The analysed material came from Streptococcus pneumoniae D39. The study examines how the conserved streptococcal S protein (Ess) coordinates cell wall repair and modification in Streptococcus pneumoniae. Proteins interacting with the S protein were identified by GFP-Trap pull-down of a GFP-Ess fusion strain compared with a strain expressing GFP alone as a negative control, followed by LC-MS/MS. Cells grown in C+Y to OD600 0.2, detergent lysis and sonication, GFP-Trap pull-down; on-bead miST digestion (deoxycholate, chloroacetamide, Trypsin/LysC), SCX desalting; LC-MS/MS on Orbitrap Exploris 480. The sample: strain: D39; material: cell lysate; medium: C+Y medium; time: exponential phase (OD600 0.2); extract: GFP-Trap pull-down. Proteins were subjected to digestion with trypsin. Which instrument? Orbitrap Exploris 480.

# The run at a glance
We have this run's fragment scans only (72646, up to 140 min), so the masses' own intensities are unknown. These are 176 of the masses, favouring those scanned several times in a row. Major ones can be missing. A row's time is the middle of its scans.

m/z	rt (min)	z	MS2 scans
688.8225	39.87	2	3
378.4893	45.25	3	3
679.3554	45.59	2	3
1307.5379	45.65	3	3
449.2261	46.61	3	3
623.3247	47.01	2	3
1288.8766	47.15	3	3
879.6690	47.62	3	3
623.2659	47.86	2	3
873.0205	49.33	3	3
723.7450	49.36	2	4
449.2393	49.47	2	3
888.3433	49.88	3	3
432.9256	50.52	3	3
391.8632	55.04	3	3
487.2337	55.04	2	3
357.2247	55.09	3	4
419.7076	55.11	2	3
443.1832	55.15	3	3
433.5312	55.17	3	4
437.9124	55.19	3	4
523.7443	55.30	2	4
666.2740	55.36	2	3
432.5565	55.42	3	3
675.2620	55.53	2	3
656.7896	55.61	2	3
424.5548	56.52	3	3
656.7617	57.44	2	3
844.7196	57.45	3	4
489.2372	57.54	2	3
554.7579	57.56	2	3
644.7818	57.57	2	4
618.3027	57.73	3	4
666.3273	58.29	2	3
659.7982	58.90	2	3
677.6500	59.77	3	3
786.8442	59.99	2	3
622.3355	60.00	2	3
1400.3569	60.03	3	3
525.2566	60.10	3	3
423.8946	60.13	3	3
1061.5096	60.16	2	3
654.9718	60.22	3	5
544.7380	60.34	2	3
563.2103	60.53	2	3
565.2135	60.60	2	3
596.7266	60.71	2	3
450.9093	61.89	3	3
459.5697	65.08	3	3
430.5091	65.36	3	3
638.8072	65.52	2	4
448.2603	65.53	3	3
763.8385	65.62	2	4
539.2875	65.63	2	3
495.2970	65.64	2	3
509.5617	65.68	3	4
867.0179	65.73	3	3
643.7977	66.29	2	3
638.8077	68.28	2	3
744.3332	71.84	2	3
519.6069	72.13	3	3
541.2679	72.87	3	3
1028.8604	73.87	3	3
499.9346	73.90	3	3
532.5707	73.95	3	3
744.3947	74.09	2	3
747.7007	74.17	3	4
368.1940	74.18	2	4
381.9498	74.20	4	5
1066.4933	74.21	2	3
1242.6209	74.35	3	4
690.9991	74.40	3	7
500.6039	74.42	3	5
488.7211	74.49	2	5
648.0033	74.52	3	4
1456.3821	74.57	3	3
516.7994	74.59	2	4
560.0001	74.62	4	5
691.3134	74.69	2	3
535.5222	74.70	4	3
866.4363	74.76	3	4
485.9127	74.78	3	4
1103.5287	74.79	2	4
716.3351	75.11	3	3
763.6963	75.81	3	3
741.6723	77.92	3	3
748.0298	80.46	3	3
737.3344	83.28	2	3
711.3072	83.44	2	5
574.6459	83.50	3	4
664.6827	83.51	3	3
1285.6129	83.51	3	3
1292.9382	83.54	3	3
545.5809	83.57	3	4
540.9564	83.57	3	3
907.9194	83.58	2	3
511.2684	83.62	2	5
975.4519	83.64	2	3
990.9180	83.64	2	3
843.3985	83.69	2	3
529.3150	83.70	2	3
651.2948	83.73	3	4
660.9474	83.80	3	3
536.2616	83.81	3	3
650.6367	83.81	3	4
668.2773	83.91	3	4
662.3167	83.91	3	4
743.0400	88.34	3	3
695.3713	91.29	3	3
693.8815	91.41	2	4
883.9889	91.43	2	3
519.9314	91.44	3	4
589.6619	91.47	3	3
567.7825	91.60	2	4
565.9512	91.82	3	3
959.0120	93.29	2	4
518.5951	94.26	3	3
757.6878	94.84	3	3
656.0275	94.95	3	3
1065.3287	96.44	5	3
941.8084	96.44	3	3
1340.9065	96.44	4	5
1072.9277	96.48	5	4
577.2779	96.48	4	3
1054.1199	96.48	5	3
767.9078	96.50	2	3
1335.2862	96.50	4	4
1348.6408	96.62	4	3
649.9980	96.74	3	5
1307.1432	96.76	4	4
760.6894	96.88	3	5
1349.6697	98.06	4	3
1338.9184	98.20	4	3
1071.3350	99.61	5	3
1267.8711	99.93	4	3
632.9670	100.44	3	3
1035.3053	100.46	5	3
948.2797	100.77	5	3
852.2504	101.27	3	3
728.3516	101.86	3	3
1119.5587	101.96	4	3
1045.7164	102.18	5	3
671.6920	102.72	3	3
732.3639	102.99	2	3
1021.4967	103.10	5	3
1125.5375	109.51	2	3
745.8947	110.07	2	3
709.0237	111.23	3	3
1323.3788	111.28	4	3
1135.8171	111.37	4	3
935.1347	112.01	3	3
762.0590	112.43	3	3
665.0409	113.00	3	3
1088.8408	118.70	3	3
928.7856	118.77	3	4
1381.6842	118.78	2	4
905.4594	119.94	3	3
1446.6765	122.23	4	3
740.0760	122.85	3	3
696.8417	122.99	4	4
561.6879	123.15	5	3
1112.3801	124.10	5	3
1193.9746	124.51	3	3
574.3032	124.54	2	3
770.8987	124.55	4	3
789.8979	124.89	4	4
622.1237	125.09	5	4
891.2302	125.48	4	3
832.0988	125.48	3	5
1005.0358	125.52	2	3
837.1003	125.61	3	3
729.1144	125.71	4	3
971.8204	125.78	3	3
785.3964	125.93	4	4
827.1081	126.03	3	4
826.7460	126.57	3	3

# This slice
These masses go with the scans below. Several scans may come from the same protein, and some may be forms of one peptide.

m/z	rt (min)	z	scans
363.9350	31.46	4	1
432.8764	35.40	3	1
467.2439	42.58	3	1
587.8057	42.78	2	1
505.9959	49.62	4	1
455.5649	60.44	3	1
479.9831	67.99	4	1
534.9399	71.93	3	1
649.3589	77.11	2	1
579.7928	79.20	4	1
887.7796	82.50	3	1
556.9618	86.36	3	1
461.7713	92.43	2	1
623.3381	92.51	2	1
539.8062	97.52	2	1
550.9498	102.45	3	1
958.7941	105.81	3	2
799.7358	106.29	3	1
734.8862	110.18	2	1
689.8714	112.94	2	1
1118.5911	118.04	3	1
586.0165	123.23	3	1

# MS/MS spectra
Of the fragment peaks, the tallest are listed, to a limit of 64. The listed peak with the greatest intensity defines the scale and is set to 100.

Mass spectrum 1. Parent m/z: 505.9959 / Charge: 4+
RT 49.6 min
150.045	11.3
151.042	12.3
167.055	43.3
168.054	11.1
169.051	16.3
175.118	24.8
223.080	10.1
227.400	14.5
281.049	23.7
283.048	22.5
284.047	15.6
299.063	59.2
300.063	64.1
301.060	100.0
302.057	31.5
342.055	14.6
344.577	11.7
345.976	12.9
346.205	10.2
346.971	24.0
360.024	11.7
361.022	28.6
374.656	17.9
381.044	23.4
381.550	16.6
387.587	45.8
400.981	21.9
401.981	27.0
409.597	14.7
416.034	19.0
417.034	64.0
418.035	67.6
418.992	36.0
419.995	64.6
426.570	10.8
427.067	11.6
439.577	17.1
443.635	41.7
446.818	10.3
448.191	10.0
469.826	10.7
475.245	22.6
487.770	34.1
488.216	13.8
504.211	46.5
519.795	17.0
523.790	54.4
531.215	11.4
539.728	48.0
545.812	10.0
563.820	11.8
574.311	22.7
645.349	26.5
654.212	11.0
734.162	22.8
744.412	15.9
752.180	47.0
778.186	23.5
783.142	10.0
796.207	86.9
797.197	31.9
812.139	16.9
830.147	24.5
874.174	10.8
Marked peaks:
  539.728 b10²⁺
  504.211 b9²⁺
  645.349 y7
  574.311 y6
  475.245 y5
  374.656 b7²⁺
  744.412 y8
  531.215 b10-NH3²⁺
  346.205 y4
Ranking:
1. NHGHSTNMQAAQVAVEAGAK (90%)
From: Ribonuclease Z (rnz, Q04LL3)

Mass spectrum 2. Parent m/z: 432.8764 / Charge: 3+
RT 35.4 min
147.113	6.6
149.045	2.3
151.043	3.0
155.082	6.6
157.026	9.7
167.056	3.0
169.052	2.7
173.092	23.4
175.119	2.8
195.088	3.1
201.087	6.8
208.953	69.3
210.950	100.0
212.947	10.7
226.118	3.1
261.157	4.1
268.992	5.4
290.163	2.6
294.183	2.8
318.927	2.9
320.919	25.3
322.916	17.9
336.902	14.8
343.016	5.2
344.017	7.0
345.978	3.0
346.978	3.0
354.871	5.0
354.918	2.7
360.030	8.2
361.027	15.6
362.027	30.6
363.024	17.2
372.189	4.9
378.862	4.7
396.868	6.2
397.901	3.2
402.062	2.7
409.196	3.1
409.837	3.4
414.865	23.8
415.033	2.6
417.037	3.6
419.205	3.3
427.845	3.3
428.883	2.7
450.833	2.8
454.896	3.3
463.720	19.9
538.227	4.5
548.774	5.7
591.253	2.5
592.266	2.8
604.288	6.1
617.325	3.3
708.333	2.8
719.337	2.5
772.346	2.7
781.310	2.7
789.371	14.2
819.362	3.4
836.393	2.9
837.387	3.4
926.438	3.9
Marked peaks:
  173.092 a2
  463.720 y8²⁺
  789.371 y7
  201.087 b2
  147.113 y1
  604.288 y11-H2O²⁺
  548.774 y10²⁺
  372.189 y3-NH3
  261.157 y2
  926.438 y8
  617.325 y5
  409.196 y11³⁺
  772.346 y7-NH3
Ranking:
1. AEGIHGDLDQNK (99%)
From: DEAD-box ATP-dependent RNA helicase CshA (cshA, P0A4D7)

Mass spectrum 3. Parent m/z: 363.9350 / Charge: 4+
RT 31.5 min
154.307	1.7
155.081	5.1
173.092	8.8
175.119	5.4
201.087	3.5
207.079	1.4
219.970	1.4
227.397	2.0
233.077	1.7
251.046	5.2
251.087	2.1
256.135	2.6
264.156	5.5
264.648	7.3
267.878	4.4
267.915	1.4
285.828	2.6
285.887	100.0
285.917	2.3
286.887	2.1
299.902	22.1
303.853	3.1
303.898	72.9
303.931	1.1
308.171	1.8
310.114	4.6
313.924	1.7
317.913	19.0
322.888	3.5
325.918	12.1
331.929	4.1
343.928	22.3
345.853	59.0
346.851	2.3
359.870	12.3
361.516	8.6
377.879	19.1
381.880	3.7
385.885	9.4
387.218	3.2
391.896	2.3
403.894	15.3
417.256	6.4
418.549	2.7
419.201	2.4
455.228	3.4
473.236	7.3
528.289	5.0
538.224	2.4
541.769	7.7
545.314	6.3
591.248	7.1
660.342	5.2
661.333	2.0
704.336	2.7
Against scan 2, the neutral mass is about 156.10 Da heavier. The peaks in common include that scan's b2. Moved by the same mass, divided by the ion's charge: scan 2's y2 to 417.256 (y3 here), y8²⁺ to 541.769 (y9²⁺ here).
Marked peaks:
  173.092 a2
  361.516 y9³⁺
  541.769 y9²⁺
  473.236 y8²⁺
  264.648 y4-NH3²⁺
  417.256 y3
  545.314 y4
  175.119 y1
  660.342 y5
  528.289 y4-NH3
  201.087 b2
  387.218 y6²⁺
Ranking:
1. AEGIHGDLDQNKR (90%)
From: DEAD-box ATP-dependent RNA helicase CshA (cshA, P0A4D7)

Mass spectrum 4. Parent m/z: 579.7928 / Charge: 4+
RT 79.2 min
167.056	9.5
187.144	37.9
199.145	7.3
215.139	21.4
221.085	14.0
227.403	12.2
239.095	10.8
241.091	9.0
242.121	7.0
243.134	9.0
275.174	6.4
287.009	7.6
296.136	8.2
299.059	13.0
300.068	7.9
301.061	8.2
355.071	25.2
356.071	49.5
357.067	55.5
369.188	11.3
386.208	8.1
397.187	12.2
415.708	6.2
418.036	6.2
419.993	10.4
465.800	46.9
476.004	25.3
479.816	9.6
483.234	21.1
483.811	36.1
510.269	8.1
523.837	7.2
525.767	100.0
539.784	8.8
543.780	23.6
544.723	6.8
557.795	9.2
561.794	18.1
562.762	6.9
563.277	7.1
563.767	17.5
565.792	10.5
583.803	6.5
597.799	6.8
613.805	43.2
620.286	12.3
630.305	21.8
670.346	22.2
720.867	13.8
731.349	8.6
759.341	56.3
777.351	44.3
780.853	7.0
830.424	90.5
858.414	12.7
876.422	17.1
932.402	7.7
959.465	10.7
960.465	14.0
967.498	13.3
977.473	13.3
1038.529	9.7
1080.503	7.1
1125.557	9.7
Marked peaks:
  830.424 y7
  759.341 b6-H2O
  777.351 b6
  613.805 y11²⁺
  670.346 y12²⁺
  630.305 b5-H2O
  483.234 b4-H2O
  876.422 b7
  720.867 y13²⁺
  977.473 b8
  967.498 y8
  858.414 b7-H2O
  620.286 y5
  959.465 b8-H2O
  1125.557 y10
  1038.529 y9
  296.136 int SAH
  386.208 y3-H2O
  563.277 y10²⁺
  242.121 b4-H2O²⁺
  275.174 y2
Ranking:
1. ETNRFEVTITSAHPLTDEQK (99%)
From: ATP synthase subunit delta (atpH, Q04HT6)

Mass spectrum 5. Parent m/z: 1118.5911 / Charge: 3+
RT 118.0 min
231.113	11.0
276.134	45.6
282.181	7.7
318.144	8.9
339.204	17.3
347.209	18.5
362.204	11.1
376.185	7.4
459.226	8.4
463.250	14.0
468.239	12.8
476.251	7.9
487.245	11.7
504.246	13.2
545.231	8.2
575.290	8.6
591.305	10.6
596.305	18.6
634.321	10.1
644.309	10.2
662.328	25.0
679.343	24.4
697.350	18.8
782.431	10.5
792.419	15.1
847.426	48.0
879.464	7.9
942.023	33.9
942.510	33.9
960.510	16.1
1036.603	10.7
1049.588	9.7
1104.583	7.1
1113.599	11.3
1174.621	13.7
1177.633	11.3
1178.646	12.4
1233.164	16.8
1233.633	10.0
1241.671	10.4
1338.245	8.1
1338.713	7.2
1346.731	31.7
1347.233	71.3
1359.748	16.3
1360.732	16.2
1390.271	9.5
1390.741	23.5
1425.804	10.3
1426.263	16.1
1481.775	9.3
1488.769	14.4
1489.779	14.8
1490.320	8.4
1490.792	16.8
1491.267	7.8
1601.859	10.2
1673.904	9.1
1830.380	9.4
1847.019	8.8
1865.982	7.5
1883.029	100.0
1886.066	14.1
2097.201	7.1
Marked peaks:
  1883.029 y19
  1347.233 b26²⁺ M+1
  847.426 y9
  276.134 b3
  942.023 y19²⁺
  942.510 y10-H2O
  1346.731 b26²⁺
  697.350 int PIQEQT
  596.305 int PIQEQ
  339.204 int PIQ
  1233.164 y24-NH3²⁺
  1490.792 y15 M+2
  1359.748 y14
  960.510 y10
  792.419 y16-H2O²⁺
  1489.779 y15 M+1
  1488.769 y15
  463.250 y5
  1174.621 y12
  504.246 b5
  1177.633 y23²⁺
  362.204 y4
  591.305 y6
  1241.671 y24²⁺
  1601.859 y16
  644.309 b7-H2O
  1390.271 y27²⁺
  1481.775 y29-NH3²⁺
  575.290 b6
  476.251 a5
  282.181 int PLA
  1865.982 b18
  376.185 int FVE
  1104.583 y22-NH3²⁺
Ranking:
1. AGFVEASPIQEQTIPLALEGKDVIGQAQTGTGK (99%)
From: DEAD-box ATP-dependent RNA helicase CshA (cshA, P0A4D7)

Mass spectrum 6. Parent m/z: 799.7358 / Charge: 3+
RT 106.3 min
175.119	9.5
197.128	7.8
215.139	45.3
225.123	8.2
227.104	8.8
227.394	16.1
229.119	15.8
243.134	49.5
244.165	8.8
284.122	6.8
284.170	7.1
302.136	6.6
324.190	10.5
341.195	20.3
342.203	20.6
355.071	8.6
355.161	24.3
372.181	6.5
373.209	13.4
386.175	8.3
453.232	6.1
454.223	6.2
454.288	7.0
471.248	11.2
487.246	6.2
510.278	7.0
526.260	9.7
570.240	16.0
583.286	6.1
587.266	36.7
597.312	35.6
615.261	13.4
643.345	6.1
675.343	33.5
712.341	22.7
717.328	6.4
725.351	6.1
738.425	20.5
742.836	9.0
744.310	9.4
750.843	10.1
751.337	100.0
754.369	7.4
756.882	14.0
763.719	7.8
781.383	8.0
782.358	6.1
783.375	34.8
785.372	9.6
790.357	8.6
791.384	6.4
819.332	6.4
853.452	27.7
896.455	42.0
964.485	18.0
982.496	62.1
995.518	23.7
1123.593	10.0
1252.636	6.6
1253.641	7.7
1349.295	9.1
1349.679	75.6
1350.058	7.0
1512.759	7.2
Marked peaks:
  1349.679 y12
  243.134 b2
  215.139 a2
  896.455 y8
  597.312 y5
  783.375 y7
  675.343 y12²⁺
  355.161 int PEQ
  995.518 y9
  712.341 y6
  342.203 b3
  229.119 int VE
  756.882 y13²⁺
  471.248 b4
  324.190 b3-H2O
  1123.593 y10
  175.119 y1
  227.104 int PE
  225.123 b2-H2O
  1253.641 y11 M+1
  1512.759 y13
  510.278 y4
  284.122 int ETA-H2O
  1252.636 y11
  302.136 int ETA
  453.232 b4-H2O
Ranking:
1. ELVELETAYPEQVLADSPTHR (99%)
From: DNA ligase (ligA, Q04KH2)

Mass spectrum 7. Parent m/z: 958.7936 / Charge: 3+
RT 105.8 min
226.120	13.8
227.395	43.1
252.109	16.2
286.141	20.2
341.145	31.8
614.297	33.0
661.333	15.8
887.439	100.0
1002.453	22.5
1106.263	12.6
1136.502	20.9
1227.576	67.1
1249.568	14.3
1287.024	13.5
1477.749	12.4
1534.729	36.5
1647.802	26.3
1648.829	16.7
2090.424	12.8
Marked peaks:
  887.439 y7
  1227.576 y10
  1534.729 b14
  614.297 y10²⁺
  341.145 int PQD
  1647.802 b15
  1002.453 y8
  286.141 b3
  661.333 y5
  226.120 int PQ
Ranking:
1. GLDISGVTHVYNYDIPQDPESYVHR (90%)
From: DEAD-box ATP-dependent RNA helicase CshA (cshA, P0A4D7)

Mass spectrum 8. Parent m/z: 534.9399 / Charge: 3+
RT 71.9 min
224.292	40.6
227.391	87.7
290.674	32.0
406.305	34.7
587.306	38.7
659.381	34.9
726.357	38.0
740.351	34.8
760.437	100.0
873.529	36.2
Marked peaks:
  760.437 y6
  587.306 y10²⁺
  873.529 y7
  659.381 y5
Ranking:
1. GDGSIGENITENLKR (90%)
From: DNA ligase (ligA, Q04KH2)

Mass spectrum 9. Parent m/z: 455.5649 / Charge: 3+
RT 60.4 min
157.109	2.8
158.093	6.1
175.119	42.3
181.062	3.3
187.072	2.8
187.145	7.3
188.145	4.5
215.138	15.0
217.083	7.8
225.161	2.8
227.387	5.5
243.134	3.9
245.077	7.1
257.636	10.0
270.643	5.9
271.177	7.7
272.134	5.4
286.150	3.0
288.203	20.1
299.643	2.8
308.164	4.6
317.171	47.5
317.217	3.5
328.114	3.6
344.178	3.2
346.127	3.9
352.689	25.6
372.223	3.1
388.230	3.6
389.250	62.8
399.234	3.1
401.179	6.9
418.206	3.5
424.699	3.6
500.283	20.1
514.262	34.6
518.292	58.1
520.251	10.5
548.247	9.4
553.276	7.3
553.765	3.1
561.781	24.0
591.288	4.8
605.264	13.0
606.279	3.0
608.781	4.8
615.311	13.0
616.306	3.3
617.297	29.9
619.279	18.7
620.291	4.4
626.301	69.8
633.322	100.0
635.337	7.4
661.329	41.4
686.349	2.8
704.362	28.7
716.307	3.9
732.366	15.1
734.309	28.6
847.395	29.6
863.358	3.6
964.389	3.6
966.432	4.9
Marked peaks:
  633.322 y5
  626.301 y10²⁺
  389.250 y3
  518.292 y4
  175.119 y1
  661.329 b5
  514.262 b4
  617.297 y10-H2O²⁺
  847.395 b7
  704.362 y6
  561.781 y9²⁺
  500.283 y4-H2O
  288.203 y2
  732.366 b6
  215.138 a2
  615.311 y5-H2O
  257.636 b4²⁺
  548.247 int ERDF
  217.083 int DE-CO
  271.177 y2-NH3
  245.077 int DE
  401.179 int ERD
  158.093 y1-NH3
  272.134 int RD
  243.134 b2
  346.127 int DET
  328.114 int DET-H2O
  399.234 b3
  372.223 y3-NH3
  286.150 int ER
  686.349 y6-H2O
  187.072 int AD
  157.109 y1-H2O
Ranking:
1. IERDFADETIR (99%)
From: DEAD-box ATP-dependent RNA helicase CshA (cshA, P0A4D7)

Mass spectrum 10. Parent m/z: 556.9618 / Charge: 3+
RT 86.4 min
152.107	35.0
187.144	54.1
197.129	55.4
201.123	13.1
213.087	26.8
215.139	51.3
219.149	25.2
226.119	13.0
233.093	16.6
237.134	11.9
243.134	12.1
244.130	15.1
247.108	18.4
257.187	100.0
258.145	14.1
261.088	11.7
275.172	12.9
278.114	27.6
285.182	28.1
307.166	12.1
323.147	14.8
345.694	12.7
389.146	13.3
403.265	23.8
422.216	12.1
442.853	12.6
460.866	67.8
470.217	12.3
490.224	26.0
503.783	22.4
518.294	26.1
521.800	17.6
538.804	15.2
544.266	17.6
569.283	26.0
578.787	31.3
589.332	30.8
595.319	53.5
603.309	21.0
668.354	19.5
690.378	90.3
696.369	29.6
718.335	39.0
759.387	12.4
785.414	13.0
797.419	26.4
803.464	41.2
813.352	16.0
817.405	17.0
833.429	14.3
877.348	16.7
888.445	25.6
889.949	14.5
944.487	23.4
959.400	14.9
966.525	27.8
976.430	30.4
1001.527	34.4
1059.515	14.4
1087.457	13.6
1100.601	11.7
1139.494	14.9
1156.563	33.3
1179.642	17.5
Marked peaks:
  718.335 y6
  1001.527 y9
  569.283 b5
  490.224 y4
  888.445 y8
  219.149 a2
  603.309 y5
  668.354 b6
  1179.642 b11
  817.405 y7
  244.130 y2-H2O
  785.414 y14²⁺
  1100.601 y10
Ranking:
1. VFNAHVIAVDINNDK (99%)
From: Alcohol dehydrogenase (SPD_0265, A0A0H2ZPZ1)

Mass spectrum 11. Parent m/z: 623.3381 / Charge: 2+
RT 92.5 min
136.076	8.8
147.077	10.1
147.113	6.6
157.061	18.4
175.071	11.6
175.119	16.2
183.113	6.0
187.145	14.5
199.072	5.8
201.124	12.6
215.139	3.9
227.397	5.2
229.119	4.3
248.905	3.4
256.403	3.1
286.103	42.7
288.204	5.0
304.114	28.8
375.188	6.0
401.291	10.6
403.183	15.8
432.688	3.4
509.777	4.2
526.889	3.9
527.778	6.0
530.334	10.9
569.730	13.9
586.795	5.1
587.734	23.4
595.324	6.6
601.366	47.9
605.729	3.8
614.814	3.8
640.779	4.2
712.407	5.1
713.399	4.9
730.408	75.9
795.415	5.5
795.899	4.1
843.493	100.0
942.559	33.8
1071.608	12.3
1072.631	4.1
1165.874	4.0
Marked peaks:
  843.493 y7
  730.408 y6
  601.366 y5
  286.103 b3-H2O
  942.559 y8
  304.114 b3
  157.061 b2-H2O
  175.119 y1
  403.183 b4
  201.124 int EV-CO
  1071.608 y9
  175.071 b2
  530.334 y4
  401.291 y3
  147.077 a2
  375.188 a4
  712.407 y6-H2O
  288.204 y2
  229.119 int EV
Ranking:
1. SSEVLEAEILR (99%)
From: Pyrrolidone-carboxylate peptidase (pcp, Q04L55)

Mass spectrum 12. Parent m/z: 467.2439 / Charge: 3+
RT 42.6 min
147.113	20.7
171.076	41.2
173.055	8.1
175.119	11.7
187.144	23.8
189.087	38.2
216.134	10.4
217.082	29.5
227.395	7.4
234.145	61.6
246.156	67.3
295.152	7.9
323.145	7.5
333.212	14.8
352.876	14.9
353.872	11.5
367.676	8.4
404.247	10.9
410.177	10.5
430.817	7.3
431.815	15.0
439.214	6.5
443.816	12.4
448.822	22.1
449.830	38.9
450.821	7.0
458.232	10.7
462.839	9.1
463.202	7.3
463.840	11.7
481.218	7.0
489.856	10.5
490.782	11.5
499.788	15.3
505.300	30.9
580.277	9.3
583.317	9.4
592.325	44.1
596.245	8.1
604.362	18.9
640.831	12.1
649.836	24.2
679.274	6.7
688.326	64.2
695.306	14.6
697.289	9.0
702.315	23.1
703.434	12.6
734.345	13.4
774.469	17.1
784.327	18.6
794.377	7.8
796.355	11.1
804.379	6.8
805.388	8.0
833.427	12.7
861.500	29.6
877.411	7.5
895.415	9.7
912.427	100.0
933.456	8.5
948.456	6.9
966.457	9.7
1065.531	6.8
Marked peaks:
  234.145 y2
  592.325 y13²⁺
  189.087 a2
  505.300 y5
  861.500 y9
  217.082 b2
  649.836 y14²⁺
  147.113 y1
  604.362 y6
  774.469 y8
  499.788 y10²⁺
  333.212 y3
  703.434 y7
  640.831 y14-H2O²⁺
  490.782 y10-H2O²⁺
  796.355 b9
  404.247 y4
  216.134 y2-H2O
  895.415 b10
  583.317 y13-H2O²⁺
  697.289 b8
  877.411 b10-H2O
  323.145 int GGAH
  679.274 b8-H2O
  439.214 b10-H2O²⁺
Ranking:
1. TDGGAHSAVVTAVSK (99%)
From: Alcohol dehydrogenase (SPD_0265, A0A0H2ZPZ1)

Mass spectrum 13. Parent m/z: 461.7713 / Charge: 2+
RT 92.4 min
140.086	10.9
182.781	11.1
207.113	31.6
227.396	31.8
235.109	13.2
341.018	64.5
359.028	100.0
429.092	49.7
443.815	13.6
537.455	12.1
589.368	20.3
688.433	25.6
Marked peaks:
  207.113 a2
  688.433 y6
  589.368 y5
  235.109 b2
Ranking:
1. SFVLTSLR (90%)
From: Ribonuclease Z (rnz, Q04LL3)

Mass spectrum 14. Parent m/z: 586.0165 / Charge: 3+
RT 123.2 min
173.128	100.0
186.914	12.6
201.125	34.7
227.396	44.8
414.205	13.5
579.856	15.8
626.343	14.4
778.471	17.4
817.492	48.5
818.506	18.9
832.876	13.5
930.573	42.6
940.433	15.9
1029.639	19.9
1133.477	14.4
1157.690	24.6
Marked peaks:
  173.128 a2
  817.492 y8
  930.573 y9
  201.125 b2
  1157.690 y11
  1029.639 y10
  778.471 y15²⁺
Ranking:
1. TVLDGIQVIGSLVGTRK (90%)
From: Alcohol dehydrogenase (SPD_0265, A0A0H2ZPZ1)

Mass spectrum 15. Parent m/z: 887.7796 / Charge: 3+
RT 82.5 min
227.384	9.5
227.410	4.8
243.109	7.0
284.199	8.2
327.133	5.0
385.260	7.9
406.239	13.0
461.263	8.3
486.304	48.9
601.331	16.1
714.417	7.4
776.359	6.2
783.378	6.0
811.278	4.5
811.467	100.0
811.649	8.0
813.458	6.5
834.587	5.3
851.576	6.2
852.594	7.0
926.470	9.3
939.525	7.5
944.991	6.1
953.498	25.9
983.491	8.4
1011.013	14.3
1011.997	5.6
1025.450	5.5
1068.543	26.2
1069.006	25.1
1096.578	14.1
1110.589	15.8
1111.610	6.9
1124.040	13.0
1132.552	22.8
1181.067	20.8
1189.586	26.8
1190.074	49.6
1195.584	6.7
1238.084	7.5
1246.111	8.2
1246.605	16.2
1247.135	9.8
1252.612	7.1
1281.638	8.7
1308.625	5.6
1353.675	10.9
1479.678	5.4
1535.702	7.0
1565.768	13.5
Marked peaks:
  811.467 y7
  486.304 y4
  1189.586 y21²⁺
  953.498 y17²⁺
  1132.552 y20²⁺
  1181.067 y21-NH3²⁺
  1246.605 y22²⁺ M+1
  601.331 y5
  1110.589 y10
  1011.013 y18²⁺
  1096.578 b10
  1565.768 y14
  1124.040 y20-NH3²⁺
  406.239 y7²⁺
  1353.675 y12
  1281.638 y23²⁺
  983.491 b9
  461.263 y8-H2O²⁺
  284.199 b3
  1246.111 y22²⁺
  385.260 y3
  939.525 y8
  714.417 y6
  243.109 int NQ
  776.359 b14²⁺
  944.991 y17-NH3²⁺
  783.378 y14²⁺
  327.133 int PDN
Ranking:
1. VAINQDDARIPDNEGNQPIDTPIR (99%)
From: Pyrrolidone-carboxylate peptidase (pcp, Q04L55)

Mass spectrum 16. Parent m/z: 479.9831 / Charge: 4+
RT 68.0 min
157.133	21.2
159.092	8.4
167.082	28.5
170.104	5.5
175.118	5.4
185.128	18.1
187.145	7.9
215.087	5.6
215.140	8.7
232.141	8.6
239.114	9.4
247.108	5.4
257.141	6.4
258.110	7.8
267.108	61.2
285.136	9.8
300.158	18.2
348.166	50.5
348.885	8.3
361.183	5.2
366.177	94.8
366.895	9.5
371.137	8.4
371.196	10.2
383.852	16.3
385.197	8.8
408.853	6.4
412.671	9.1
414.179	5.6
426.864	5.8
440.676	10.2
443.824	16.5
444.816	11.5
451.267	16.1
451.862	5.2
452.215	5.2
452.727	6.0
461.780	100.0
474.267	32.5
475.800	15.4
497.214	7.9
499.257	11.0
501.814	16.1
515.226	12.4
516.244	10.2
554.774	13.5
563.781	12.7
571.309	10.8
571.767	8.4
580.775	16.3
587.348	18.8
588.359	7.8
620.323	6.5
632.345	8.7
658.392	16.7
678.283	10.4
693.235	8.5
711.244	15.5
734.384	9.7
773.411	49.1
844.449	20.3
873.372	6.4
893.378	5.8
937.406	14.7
Marked peaks:
  554.774 y10-H2O²⁺
  563.781 y10²⁺
  515.226 b4
  499.257 y9²⁺
  678.283 b5
  285.136 b2
  385.197 y7²⁺
  632.345 y6
  497.214 b4-H2O
  620.323 y11²⁺
  257.141 y7³⁺
  414.179 b3
Ranking:
1. HFETYIEDLHDAKGNK (90%)
From: Peptidase, U32 family protein (SPD_1258, A0A0H2ZP62)

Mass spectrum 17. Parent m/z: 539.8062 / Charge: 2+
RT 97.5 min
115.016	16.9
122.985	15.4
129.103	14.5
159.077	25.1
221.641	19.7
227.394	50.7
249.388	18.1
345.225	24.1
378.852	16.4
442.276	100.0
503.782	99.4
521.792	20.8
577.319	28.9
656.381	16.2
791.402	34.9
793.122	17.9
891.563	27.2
Marked peaks:
  791.402 b7
  345.225 y3
Ranking:
1. KPYPFTGLR (40%)
From: Phi13 family phage major tail protein (SAMEA2696415_01787, A0A4J1YBL4), if the peptide is right

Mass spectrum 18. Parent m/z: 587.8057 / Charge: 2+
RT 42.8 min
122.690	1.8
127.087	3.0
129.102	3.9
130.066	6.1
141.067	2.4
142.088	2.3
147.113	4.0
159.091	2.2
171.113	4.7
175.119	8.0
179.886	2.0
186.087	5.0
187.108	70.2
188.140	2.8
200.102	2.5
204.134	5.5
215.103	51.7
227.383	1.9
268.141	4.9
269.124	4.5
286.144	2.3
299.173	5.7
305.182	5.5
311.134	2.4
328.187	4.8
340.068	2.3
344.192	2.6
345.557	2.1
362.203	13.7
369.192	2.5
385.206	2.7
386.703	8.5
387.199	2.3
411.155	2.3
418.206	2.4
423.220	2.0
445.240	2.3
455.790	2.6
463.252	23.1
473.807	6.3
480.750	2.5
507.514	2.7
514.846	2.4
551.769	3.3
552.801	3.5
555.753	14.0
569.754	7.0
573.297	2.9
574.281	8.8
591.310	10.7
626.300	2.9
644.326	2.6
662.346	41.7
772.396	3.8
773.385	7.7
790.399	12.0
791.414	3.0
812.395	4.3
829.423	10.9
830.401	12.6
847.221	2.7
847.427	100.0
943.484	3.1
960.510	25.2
Compared with scan 5, this peptide measures about 2179.15 Da lighter. Shared peaks include scan 5's y4, y5, y6, y9 and y10.
Marked peaks:
  847.427 y9
  187.108 a2
  215.103 b2
  662.346 y7
  960.510 y10
  463.252 y5
  362.203 y4
  830.401 y9-NH3
  790.399 y8
  829.423 y9-H2O
  591.310 y6
  574.281 y6-NH3
  386.703 y8-H2O²⁺
  773.385 y8-NH3
  299.173 int IGQ
  204.134 y2
  305.182 y3
  186.087 int GQ
  328.187 b3
  171.113 int IG
  147.113 y1
  129.102 y1-H2O
  772.396 y8-H2O
  943.484 y10-NH3
  573.297 y6-H2O
  385.206 b4
  344.192 y4-H2O
  200.102 int QA
  445.240 y5-H2O
Ranking:
1. DVIGQAQTGTGK (99%)
From: DEAD-box ATP-dependent RNA helicase CshA (cshA, P0A4D7)

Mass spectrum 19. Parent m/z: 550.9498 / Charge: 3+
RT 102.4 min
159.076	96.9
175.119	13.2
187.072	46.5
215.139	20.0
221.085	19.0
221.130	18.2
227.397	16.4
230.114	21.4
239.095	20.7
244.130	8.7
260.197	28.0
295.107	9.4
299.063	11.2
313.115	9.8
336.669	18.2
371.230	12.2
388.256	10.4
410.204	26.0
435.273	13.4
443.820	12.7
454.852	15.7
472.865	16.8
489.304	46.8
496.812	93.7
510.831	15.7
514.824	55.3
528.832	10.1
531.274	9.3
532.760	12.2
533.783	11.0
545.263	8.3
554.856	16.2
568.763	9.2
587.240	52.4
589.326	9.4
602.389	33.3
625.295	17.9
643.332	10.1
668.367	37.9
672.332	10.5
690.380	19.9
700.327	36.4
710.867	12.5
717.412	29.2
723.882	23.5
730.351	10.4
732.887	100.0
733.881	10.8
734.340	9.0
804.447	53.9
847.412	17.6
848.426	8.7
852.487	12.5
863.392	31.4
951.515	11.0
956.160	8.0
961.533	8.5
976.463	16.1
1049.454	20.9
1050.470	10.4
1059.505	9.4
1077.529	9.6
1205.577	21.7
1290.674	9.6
Marked peaks:
  732.887 y12²⁺
  159.076 a2
  804.447 y7
  587.240 b5
  489.304 y4
  187.072 b2
  668.367 y11²⁺
  700.327 b6
  602.389 y5
  717.412 y6
  260.197 y2
  723.882 y12-H2O²⁺
  230.114 int TQ
  1049.454 b9
  215.139 int LT
  371.230 y3-NH3
  951.515 y8
  672.332 a6
  388.256 y3
Ranking:
1. GEEDRIFSDLTQIK (99%)
From: ATP synthase subunit delta (atpH, Q04HT6)

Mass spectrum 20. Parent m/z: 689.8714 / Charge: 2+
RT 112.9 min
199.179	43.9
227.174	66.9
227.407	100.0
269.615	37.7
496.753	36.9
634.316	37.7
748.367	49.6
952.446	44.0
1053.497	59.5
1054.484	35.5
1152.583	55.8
Marked peaks:
  227.174 b2
  1053.497 y10
  1152.583 y11
  748.367 y7
  952.446 y9
  199.179 a2
  634.316 y6
Ranking:
1. ILVTGFNPFGGEK (90%)
From: Pyrrolidone-carboxylate peptidase (pcp, Q04L55)

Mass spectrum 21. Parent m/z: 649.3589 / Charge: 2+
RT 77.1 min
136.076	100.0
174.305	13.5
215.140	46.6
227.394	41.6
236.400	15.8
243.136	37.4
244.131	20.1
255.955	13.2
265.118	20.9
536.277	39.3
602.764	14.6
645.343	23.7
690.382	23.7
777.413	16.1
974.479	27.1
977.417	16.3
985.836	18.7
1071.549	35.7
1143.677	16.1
Marked peaks:
  536.277 y10²⁺
  1071.549 y10
  974.479 y9
  645.343 y6
Ranking:
1. LLPSEINGAEVR (90%)
From: Pyrrolidone-carboxylate peptidase (pcp, Q04L55)

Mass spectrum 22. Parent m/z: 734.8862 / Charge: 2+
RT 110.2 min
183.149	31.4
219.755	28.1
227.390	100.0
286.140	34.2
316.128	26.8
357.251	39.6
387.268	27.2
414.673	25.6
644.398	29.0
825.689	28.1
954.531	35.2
Marked peaks:
  357.251 y3
  954.531 y8
  286.140 b3
  644.398 y6
Ranking:
1. IDGASAYFSSLPIK (90%)
From: Pyrrolidone-carboxylate peptidase (pcp, Q04L55)

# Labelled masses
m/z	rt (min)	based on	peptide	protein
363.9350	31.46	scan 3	AEGIHGDLDQNKR	cshA
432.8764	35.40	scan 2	AEGIHGDLDQNK	cshA
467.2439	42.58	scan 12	TDGGAHSAVVTAVSK	Alcohol dehydrogenase (A0A0H2ZPZ1)
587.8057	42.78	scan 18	DVIGQAQTGTGK	cshA
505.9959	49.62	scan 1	NHGHSTNMQAAQVAVEAGAK	rnz
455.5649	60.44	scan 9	IERDFADETIR	cshA
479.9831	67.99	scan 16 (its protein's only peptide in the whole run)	HFETYIEDLHDAKGNK	Peptidase, U32 family protein (A0A0H2ZP62) (rests on one peptide)
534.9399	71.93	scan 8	GDGSIGENITENLKR	ligA
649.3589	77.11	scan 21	LLPSEINGAEVR	pcp
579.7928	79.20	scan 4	ETNRFEVTITSAHPLTDEQK	atpH
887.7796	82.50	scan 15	VAINQDDARIPDNEGNQPIDTPIR	pcp
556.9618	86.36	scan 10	VFNAHVIAVDINNDK	Alcohol dehydrogenase (A0A0H2ZPZ1)
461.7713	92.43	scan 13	SFVLTSLR	rnz
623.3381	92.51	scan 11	SSEVLEAEILR	pcp
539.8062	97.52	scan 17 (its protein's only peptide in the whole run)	KPYPFTGLR (only a guess)	Phi13 family phage major tail protein (A0A4J1YBL4), if the peptide is right (rests on one peptide)
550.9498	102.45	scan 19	GEEDRIFSDLTQIK	atpH
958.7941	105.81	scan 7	GLDISGVTHVYNYDIPQDPESYVHR	cshA
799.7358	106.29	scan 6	ELVELETAYPEQVLADSPTHR	ligA
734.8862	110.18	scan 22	IDGASAYFSSLPIK	pcp
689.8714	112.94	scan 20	ILVTGFNPFGGEK	pcp
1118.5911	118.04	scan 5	AGFVEASPIQEQTIPLALEGKDVIGQAQTGTGK	cshA
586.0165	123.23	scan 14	TVLDGIQVIGSLVGTRK	Alcohol dehydrogenase (A0A0H2ZPZ1)

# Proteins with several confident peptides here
- Scans 1 and 13: 2 peptides of Ribonuclease Z (rnz, Q04LL3). These scans cover residues 100-107 and 249-268 of its 309 residues.
- Scans 2, 3, 5, 7, 9 and 18: 6 peptides of DEAD-box ATP-dependent RNA helicase CshA (cshA, P0A4D7). These scans cover residues 19-51, 266-278, 302-326 and 385-395 of its 524 residues.
- Scans 4 and 19: 2 peptides of ATP synthase subunit delta (atpH, Q04HT6). These scans cover residues 24-37 and 104-123 of its 178 residues.
- Scans 6 and 8: 2 peptides of DNA ligase (ligA, Q04KH2). These scans cover residues 38-58 and 131-145 of its 652 residues.
- Scans 10, 12 and 14: 3 peptides of Alcohol dehydrogenase (SPD_0265, A0A0H2ZPZ1). These scans cover residues 185-199, 228-242 and 275-291 of its 339 residues.
- Scans 11, 15, 20, 21 and 22: 5 peptides of Pyrrolidone-carboxylate peptidase (pcp, Q04L55). These scans cover residues 3-15, 25-36, 47-57 and 80-117 of its 214 residues.